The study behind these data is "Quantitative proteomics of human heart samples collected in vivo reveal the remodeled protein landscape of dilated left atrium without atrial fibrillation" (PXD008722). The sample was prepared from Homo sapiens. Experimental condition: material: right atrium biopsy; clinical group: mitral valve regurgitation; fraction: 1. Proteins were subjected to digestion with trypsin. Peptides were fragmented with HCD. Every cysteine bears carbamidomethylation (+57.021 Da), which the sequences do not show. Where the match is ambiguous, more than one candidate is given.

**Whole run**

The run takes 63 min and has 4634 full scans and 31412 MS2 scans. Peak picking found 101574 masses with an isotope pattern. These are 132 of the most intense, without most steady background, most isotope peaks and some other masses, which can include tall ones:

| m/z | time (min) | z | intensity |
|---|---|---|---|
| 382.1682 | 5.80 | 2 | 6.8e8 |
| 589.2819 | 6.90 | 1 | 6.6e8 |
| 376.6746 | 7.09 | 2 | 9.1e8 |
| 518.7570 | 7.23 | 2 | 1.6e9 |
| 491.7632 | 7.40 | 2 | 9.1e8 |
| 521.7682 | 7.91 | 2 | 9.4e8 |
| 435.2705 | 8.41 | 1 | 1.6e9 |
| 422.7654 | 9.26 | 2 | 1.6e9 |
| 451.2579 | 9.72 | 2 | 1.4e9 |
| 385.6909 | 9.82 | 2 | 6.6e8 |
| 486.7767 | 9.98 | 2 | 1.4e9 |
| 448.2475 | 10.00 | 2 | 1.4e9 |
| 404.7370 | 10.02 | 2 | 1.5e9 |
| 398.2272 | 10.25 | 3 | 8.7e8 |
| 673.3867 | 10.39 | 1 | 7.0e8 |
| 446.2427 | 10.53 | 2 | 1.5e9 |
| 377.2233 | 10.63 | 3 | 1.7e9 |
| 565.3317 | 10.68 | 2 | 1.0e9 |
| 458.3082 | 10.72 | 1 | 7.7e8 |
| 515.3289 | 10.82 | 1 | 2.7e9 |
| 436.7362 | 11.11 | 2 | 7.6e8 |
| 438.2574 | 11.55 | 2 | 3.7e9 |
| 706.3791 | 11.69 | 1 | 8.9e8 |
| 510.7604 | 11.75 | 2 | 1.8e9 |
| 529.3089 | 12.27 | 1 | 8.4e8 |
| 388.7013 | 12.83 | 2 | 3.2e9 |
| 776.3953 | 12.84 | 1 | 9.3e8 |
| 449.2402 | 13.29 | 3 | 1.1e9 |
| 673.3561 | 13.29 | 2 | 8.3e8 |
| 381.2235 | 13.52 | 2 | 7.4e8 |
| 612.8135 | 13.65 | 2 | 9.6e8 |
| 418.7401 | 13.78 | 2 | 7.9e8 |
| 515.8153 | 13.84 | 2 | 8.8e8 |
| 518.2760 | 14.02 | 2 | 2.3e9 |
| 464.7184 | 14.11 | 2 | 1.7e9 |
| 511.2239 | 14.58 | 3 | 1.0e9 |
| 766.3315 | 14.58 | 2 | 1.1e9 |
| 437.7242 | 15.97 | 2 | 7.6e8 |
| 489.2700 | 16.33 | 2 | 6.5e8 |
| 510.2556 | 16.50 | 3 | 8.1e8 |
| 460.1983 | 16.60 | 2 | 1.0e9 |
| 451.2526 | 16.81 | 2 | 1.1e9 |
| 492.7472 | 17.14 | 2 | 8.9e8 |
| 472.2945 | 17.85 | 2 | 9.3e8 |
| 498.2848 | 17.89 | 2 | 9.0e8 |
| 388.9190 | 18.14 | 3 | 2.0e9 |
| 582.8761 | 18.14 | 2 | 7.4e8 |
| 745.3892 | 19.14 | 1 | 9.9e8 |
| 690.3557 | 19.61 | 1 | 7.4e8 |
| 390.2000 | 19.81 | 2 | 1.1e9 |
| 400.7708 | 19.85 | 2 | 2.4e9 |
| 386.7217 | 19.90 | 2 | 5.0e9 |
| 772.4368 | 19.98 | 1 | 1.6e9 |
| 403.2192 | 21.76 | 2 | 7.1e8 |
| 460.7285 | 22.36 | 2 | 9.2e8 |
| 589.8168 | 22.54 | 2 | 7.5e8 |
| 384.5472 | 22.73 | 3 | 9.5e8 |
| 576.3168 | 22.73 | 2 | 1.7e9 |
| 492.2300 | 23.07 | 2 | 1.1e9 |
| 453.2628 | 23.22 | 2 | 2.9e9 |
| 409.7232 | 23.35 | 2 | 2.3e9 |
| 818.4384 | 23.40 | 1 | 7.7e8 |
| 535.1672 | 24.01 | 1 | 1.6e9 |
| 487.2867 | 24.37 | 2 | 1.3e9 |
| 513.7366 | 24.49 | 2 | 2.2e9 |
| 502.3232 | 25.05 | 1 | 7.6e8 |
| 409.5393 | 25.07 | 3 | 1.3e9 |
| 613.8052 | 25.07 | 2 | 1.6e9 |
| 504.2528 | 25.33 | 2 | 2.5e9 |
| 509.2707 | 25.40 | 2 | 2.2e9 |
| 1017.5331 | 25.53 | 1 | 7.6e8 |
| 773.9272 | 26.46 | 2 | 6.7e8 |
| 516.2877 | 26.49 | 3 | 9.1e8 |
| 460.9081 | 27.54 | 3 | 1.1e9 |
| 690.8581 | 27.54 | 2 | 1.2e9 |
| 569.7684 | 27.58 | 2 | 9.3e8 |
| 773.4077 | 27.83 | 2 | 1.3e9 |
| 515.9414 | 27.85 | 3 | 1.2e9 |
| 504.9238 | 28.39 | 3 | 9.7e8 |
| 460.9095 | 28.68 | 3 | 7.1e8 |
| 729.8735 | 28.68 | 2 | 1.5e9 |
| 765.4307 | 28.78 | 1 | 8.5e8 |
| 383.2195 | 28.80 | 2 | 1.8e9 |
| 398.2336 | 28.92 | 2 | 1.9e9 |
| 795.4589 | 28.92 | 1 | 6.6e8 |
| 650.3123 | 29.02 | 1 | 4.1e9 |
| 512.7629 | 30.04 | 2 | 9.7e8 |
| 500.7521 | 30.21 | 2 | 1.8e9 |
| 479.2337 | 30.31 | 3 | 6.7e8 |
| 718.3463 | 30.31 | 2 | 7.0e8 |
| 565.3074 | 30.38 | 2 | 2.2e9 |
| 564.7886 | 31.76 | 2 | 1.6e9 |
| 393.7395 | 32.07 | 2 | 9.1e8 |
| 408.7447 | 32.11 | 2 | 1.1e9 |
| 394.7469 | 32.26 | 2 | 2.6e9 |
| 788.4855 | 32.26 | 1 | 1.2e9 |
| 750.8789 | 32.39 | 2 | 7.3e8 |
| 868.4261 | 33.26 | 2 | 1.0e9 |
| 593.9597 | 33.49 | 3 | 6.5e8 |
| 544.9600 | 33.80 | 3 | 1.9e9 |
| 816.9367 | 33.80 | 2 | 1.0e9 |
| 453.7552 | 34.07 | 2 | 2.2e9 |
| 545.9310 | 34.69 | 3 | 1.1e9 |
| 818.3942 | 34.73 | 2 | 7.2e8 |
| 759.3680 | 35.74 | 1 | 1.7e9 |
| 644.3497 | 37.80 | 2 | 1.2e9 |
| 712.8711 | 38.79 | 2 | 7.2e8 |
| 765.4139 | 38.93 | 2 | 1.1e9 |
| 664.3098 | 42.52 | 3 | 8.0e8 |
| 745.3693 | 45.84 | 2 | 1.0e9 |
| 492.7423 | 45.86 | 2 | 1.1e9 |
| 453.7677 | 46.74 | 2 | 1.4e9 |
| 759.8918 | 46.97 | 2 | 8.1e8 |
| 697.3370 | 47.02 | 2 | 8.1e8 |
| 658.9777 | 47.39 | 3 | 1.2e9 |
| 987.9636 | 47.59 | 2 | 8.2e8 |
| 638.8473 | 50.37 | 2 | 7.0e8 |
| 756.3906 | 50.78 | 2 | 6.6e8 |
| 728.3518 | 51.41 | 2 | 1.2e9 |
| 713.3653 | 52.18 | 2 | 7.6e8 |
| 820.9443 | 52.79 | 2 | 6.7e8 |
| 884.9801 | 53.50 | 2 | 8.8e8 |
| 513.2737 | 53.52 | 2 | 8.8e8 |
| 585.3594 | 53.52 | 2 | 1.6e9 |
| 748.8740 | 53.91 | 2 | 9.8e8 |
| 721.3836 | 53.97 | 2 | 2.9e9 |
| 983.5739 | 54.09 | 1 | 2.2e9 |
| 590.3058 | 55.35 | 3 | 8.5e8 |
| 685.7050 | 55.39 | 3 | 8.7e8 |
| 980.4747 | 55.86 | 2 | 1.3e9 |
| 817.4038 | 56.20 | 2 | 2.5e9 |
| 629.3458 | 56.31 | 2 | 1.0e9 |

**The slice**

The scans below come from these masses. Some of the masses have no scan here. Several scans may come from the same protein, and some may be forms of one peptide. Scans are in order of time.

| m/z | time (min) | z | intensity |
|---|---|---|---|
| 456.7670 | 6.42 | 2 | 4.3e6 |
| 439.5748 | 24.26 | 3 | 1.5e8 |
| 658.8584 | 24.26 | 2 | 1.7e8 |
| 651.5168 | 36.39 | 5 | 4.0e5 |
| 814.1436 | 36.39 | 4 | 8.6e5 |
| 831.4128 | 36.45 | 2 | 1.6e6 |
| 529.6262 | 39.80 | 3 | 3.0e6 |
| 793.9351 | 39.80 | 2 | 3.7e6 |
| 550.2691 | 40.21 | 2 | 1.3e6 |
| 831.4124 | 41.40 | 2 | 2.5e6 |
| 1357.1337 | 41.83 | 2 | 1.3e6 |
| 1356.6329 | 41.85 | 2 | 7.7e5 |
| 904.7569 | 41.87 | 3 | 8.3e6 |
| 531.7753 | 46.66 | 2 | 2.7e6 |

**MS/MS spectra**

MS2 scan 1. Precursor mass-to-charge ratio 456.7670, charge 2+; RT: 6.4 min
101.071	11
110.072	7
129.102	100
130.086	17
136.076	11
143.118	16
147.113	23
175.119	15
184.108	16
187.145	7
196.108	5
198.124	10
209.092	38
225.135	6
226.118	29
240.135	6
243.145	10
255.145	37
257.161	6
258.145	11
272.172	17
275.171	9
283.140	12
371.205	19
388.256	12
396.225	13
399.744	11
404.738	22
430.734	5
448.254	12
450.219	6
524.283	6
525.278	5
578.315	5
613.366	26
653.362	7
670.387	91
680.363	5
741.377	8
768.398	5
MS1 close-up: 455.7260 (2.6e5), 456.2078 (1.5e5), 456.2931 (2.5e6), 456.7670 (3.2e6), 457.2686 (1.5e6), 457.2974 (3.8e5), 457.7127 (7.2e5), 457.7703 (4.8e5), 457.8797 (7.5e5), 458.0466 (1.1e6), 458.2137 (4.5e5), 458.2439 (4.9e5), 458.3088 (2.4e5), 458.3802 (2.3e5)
Fragment annotation: y1 +K = 147.113, y2 +Q = 275.171, y3 +L = 388.256, y5 +PQ = 613.366, y6 +G = 670.387, y7^2 +K = 399.744, b2 +NK = 243.145, b5 +GPQ = 525.278, y1-18 = 129.102, y1-17 = 130.086, y2-18 = 257.161, y2-17 = 258.145, y6-17 = 653.362, b2-18 = 225.135, b2-17 = 226.118, b3-17 = 283.140, a3 = 272.172, prec-17^2 = 448.254, int GPQL = 396.225, immonium Q = 101.071
Shortlist:
1. NKGPQLQK (prob. 99%)
Protein: Uncharacterized protein FLJ45252 (Q6ZSR9)

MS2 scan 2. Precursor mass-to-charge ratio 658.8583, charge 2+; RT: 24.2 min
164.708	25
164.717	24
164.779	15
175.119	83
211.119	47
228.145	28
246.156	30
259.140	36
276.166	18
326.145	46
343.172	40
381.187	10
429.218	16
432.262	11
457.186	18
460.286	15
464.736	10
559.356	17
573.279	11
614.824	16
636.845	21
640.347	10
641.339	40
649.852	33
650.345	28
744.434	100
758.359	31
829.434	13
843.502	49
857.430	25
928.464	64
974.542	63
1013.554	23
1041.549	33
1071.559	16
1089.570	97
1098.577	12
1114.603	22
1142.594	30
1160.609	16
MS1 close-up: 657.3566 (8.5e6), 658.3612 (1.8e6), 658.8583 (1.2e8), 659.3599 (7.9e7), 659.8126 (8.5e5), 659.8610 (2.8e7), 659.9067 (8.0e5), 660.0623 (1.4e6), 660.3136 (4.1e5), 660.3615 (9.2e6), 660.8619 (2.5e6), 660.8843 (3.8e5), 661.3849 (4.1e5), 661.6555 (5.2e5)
Fragment annotation: y1 +R = 175.119, y2 +T = 276.166, y4 +AI = 460.286, y5 +V = 559.356, y7 +GQ = 744.434, y8 +V = 843.502, y9 +M = 974.542, y10 +D = 1089.570, b2 +AR = 228.145, b3 +D = 343.172, b5 +MV = 573.279, b7 +GQ = 758.359, b8 +V = 857.430, b8^2 = 429.218, b9 +A = 928.464, b9^2 = 464.736, b10 +I = 1041.549, b11 +T = 1142.594, y2-17 = 259.140, y10-18 = 1071.559, y11-17^2 = 614.824, b2-17 = 211.119, b3-17 = 326.145, b4-17 = 457.186, a8 = 829.434, a10 = 1013.554, a11 = 1114.603, prec-18^2 = 649.852, prec-17^2 = 650.345
Shortlist:
1. ARDMVGQVAITR (prob. 99%)
Protein: 2-oxoglutarate dehydrogenase complex component E1 (OGDH, Q02218)

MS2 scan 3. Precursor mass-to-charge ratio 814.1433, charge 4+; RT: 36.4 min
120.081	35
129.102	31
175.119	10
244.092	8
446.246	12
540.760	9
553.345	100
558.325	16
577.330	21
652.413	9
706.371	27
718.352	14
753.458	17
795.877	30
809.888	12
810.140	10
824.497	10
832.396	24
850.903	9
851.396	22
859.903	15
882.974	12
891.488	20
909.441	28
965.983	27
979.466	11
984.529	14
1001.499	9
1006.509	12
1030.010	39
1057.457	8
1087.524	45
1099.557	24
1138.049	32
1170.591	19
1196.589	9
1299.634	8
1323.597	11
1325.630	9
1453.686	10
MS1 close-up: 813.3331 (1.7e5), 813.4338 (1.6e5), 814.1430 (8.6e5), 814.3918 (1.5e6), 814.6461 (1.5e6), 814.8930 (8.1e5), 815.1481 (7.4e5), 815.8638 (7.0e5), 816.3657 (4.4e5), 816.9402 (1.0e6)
Fragment annotation: y1 +R = 175.119, y5 = 577.330, y6 +E = 706.371, y8 +GK = 891.488, y8^2 = 446.246, y9 +D = 1006.509, y10 +W(+3.99) = 1196.589, y11 +E = 1325.630, y12 +Q = 1453.686, y13^2 +H = 795.877, y14^2 +Q = 859.903, y15^2 +V = 909.441, y16^2 +L = 965.983, y17^2 +A = 1001.499, y18^2 +G = 1030.010, y19^2 +D = 1087.524, y20^2 +T = 1138.049, b5 = 558.325, b6 +C = 718.352, b7 +N = 832.396, b8 +F = 979.466, b9^2 +T = 540.760, b12 +DGA = 1323.597, y14-18^2 = 850.903, y14-17^2 = 851.396, prec-17^4 = 809.888, int DGA = 244.092, immonium F = 120.081, prec-17^4 iso1 = 810.140
Shortlist:
1. KTQTVCNFTDGALVQHQEW(+3.99)DGKESTITR (prob. 90%)
Protein: Fatty acid-binding protein 5 (FABP5, Q01469)

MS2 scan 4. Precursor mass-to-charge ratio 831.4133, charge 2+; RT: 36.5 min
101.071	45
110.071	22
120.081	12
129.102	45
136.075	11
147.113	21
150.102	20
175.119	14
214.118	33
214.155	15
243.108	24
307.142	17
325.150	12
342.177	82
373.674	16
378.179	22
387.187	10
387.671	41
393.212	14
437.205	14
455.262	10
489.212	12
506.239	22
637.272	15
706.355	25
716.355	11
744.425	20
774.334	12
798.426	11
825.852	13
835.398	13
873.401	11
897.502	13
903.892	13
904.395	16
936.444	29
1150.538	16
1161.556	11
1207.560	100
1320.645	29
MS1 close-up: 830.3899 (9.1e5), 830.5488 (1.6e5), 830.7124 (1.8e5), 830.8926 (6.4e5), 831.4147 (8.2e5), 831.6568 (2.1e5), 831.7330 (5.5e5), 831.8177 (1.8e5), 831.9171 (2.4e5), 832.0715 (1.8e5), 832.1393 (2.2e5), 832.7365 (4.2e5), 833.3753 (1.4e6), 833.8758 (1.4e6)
Fragment annotation: y1 +K = 147.113, y2 +C = 307.142, y3 +A = 378.179, y4 +Q = 506.239, y6 +SI = 706.355, y7 +E = 835.398, y8 +T = 936.444, y10 +S(+27.99)V = 1150.538, y11 +G = 1207.560, y12 +I = 1320.645, b2 +VN = 214.118, b3 +Q = 342.177, b4 +I = 455.262, y1-18 = 129.102, y4-17 = 489.212, b3-17 = 325.150, int NQ = 243.108, immonium Q = 101.071
Shortlist:
1. VNQIGS(+27.99)VTESIQACK (prob. 45%)
2. VNQIGS(+27.99)VTESLQACK (prob. 45%)
Protein: Alpha-enolase (ENO1, P06733) (or a close relative)

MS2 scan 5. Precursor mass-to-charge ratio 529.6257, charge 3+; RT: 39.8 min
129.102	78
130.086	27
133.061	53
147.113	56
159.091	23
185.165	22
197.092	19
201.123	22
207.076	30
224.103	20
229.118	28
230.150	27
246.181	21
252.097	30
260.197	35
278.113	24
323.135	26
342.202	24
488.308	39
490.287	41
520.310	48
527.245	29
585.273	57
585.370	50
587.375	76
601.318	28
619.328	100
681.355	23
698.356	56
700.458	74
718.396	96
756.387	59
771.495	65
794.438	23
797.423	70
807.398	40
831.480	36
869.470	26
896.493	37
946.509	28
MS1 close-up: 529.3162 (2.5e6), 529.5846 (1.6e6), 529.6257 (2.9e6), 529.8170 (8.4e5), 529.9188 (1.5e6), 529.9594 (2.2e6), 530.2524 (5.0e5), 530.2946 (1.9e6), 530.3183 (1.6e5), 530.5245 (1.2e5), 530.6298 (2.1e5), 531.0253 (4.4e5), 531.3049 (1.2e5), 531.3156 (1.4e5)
Fragment annotation: y1 +K = 147.113, y2 +I = 260.197, y4 +TE = 490.287, y5 +E = 619.328, y6 +V = 718.396, y7 +L = 831.480, y8 +D = 946.509, b2 +TK = 230.150, b7 = 756.387, b8 +L = 869.470, y1-18 = 129.102, y1-17 = 130.086, y5-18 = 601.318, int LDL = 342.202
Shortlist:
1. TKSPNLDLVETEIK (prob. 99%)
Protein: Rab3 GTPase-activating protein non-catalytic subunit (RAB3GAP2, Q9H2M9)
Looks chimeric with: DCGATWVVLGHSER/3 at m/z 529.58, with y5 = 585.273, y6 = 698.356, y7 = 797.423, y8 = 896.493

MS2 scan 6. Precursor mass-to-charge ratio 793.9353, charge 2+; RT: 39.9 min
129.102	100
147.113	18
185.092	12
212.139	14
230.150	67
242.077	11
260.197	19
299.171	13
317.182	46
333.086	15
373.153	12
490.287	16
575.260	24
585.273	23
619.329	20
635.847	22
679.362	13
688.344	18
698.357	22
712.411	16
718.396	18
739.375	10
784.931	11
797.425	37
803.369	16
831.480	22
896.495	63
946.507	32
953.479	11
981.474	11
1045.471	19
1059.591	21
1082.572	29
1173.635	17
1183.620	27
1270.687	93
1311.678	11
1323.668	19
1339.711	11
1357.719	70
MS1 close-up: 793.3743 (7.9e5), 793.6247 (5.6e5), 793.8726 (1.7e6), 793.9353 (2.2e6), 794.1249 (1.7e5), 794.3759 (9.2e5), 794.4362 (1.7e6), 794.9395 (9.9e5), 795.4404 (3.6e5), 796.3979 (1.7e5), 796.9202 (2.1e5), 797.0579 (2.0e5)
Same neutral mass as scan 5, at another charge and at about the same time. Shared peaks include that scan's b2, y1, y2, y4, y5, y6, y7 and y8.
Fragment annotation: y1 +K = 147.113, y2 +I = 260.197, y4 +TE = 490.287, y5 +E = 619.329, y6 +V = 718.396, y7 +L = 831.480, y8 +D = 946.507, y9 +L = 1059.591, y10 +N = 1173.635, y11 +P = 1270.687, y11^2 = 635.847, y12 +S = 1357.719, y12^2 = 679.362, b2 +TK = 230.150, b3 +S = 317.182, y1-18 = 129.102, y12-18 = 1339.711, b2-18 = 212.139, b3-18 = 299.171, prec-18^2 = 784.931, int SP = 185.092
Shortlist:
1. TKSPNLDLVETEIK (prob. 99%)
Protein: Rab3 GTPase-activating protein non-catalytic subunit (RAB3GAP2, Q9H2M9)

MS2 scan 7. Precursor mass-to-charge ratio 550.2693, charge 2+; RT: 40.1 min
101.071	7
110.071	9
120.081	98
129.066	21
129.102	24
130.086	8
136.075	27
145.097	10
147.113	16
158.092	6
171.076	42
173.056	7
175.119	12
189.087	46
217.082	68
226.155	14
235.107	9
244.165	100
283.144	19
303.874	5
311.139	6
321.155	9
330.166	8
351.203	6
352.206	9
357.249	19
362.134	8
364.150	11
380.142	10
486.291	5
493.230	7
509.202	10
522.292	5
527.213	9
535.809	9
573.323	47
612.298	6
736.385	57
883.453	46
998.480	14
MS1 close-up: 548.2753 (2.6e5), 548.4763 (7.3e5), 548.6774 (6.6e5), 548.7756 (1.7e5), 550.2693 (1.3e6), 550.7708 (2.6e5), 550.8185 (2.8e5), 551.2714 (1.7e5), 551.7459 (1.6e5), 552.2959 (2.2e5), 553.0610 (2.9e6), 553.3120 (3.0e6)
Fragment annotation: y1 +K = 147.113, y2 +P = 244.165, y3 +L = 357.249, y4 +E = 486.291, y5 +S = 573.323, y6 +Y = 736.385, y7 +F = 883.453, y8 +D = 998.480, b2 +TD = 217.082, b3 +F = 364.150, b4 +Y = 527.213, y1-18 = 129.102, y1-17 = 130.086, y2-18 = 226.155, b4-18 = 509.202, a2 = 189.087, int FY-28 = 283.144, int FY = 311.139, int SEL = 330.166, int YSE-18 = 362.134, int YSE = 380.142, int YSEL = 493.230, immonium F = 120.081, immonium Y = 136.075
Shortlist:
1. TDFYSELPK (prob. 99%)
Protein: N6-Methyl-AMP deaminase (MAPDA, Q6DHV7)

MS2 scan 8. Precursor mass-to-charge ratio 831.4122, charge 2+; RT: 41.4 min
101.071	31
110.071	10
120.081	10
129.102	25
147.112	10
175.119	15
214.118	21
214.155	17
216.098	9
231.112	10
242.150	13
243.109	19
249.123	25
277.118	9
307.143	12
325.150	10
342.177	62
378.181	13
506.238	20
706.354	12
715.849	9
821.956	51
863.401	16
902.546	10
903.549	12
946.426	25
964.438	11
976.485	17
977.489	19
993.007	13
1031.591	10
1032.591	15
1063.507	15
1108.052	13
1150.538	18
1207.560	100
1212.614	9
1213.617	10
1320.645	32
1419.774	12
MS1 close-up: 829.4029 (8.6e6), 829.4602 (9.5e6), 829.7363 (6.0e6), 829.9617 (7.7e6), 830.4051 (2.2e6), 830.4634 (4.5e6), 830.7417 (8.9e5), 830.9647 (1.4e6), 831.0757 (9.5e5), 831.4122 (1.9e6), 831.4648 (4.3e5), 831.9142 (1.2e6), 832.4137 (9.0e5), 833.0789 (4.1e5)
Fragment annotation: y1 +K = 147.112, y2 +C = 307.143, y3 +A = 378.181, y4 +Q = 506.238, y6 +SI = 706.354, y8 +T(+27.99)E = 964.438, y9 +V = 1063.507, y10 +S = 1150.538, y11 +G = 1207.560, y12 +I = 1320.645, b2 +VN = 214.118, b3 +Q = 342.177, y1-18 = 129.102, y8-18 = 946.426, y13-18^2 = 715.849, b3-17 = 325.150, int QI-28 = 214.155, int QI = 242.150, int NQ = 243.109, immonium Q = 101.071
Shortlist:
1. VNQIGSVT(+27.99)ESIQACK (prob. 35%)
2. VNQIGSVT(+27.99)ESLQACK (prob. 35%)
3. VNQIGSVTES(+27.99)IQACK (prob. 10%)
4. something else (prob. 20%)
Protein: Alpha-enolase (ENO1, P06733) (or a close relative)

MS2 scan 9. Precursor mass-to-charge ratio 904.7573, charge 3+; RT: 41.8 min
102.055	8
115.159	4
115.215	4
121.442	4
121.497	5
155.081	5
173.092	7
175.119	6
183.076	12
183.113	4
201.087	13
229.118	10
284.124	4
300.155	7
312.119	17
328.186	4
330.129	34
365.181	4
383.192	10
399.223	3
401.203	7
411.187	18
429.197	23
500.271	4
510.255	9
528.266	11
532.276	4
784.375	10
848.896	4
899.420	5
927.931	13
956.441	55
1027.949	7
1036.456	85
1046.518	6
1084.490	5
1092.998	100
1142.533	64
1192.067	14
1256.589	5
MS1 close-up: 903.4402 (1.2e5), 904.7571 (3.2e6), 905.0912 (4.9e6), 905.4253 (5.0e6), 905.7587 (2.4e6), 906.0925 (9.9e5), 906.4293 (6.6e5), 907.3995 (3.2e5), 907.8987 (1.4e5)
Fragment annotation: y1 +R = 175.119, y8^2 = 532.276, y13^2 = 784.375, y14^2 +E = 848.896, y15^2 +T = 899.420, y16^2 +G = 927.931, y17^2 +G = 956.441, y18^2 +C = 1036.456, y19^2 +L = 1092.998, y20^2 +V = 1142.533, y21^2 +V = 1192.067, y22^2 +E = 1256.589, b2 +EA = 201.087, b3 +E = 330.129, b4 +V = 429.197, b5 +V = 528.266, y8-17 = 1046.518, y18-17^2 = 1027.949, y19-17^2 = 1084.490, b2-18 = 183.076, b3-18 = 312.119, b4-18 = 411.187, b5-18 = 510.255, a1 = 102.055, a2 = 173.092, a4 = 401.203, a5 = 500.271, int EV = 229.118, int AEV = 300.155, int EVV = 328.186, int AEVV = 399.223
Shortlist:
1. EAEVVLCGGTESMSQAPYCVRNVR (prob. 99%)
Protein: 3-ketoacyl-CoA thiolase, mitochondrial (ACAA2, P42765)

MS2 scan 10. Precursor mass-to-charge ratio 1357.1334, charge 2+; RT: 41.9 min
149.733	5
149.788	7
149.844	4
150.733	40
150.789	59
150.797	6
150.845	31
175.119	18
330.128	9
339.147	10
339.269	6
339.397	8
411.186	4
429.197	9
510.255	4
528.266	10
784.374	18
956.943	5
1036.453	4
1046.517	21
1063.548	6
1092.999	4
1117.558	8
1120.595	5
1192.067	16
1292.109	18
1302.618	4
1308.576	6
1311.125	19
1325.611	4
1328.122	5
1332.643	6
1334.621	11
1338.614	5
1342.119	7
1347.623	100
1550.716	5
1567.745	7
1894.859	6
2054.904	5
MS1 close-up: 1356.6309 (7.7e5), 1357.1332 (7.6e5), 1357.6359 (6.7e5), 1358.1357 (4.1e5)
Fragment annotation: y1 +R = 175.119, y8 = 1063.548, y13 = 1567.745, y13^2 = 784.374, y18^2 = 1036.453, y19^2 +L = 1092.999, y21^2 +VV = 1192.067, y23^2 +AE = 1292.109, b3 +EAE = 330.128, b4 +V = 429.197, b5 +V = 528.266, y8-17 = 1046.517, y9-17 = 1117.558, y11-17 = 1332.643, y13-17 = 1550.716, y17-17 = 1894.859, b4-18 = 411.186, b5-18 = 510.255, prec-18^2 = 1347.623
Shortlist:
1. EAEVVLCGGTESMSQAPYCVRNVR isolated at M+1 (prob. 90%)
Protein: 3-ketoacyl-CoA thiolase, mitochondrial (ACAA2, P42765)

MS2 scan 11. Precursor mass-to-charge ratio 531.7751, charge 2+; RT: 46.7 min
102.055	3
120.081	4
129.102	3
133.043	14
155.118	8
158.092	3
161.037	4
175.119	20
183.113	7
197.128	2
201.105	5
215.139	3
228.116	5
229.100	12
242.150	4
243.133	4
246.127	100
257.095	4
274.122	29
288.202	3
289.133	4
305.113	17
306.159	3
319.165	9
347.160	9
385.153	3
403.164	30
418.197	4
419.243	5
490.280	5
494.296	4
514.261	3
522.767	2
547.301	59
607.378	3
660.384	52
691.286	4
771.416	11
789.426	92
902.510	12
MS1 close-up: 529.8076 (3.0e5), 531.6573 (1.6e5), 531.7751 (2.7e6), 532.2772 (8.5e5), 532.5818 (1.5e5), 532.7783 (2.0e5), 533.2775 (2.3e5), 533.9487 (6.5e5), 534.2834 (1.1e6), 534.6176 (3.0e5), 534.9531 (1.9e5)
Fragment annotation: y1 +R = 175.119, y2 +M = 306.159, y3 +L = 419.243, y4 +A = 490.280, y5 +G = 547.301, y6 +I = 660.384, y7 +E = 789.426, y8 +L = 902.510, b2 +CL = 274.122, b3 +E = 403.164, y1-17 = 158.092, y2-17 = 289.133, y7-18 = 771.416, b3-18 = 385.153, a1 = 133.043, a2 = 246.127, prec-18^2 = 522.767, int LE-28 = 215.139, int IGA = 242.150, int LE = 243.133, immonium E = 102.055
Shortlist:
1. CLEIGALMR (prob. 99%)
Protein: TRIO and F-actin-binding protein (TRIOBP, Q9H2D6)

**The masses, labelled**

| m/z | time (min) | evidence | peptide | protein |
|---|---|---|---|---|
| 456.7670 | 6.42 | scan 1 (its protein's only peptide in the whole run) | NKGPQLQK | Uncharacterized protein FLJ45252 (Q6ZSR9) (rests on one peptide) |
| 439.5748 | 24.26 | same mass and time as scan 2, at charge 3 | ARDMVGQVAITR | OGDH |
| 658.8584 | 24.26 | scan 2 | ARDMVGQVAITR | OGDH |
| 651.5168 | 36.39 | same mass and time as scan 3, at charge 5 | KTQTVCNFTDGALVQHQEW(+3.99)DGKESTITR | FABP5 |
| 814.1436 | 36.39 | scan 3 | KTQTVCNFTDGALVQHQEW(+3.99)DGKESTITR | FABP5 |
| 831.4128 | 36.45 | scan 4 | VNQIGS(+27.99)VTESIQACK (I or L uncertain) | ENO1 (or a close relative) |
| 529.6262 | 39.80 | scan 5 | TKSPNLDLVETEIK | RAB3GAP2 |
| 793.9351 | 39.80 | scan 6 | TKSPNLDLVETEIK | RAB3GAP2 |
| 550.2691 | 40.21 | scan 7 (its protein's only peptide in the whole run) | TDFYSELPK | MAPDA (rests on one peptide) |
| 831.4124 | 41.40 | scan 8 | VNQIGSVT(+27.99)ESIQACK (site uncertain) | ENO1 (or a close relative) |
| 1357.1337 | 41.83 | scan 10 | EAEVVLCGGTESMSQAPYCVRNVR isolated at M+1 | ACAA2 |
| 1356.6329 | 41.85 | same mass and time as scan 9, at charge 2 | EAEVVLCGGTESMSQAPYCVRNVR | ACAA2 |
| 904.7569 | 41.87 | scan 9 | EAEVVLCGGTESMSQAPYCVRNVR | ACAA2 |
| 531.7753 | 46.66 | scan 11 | CLEIGALMR | TRIOBP |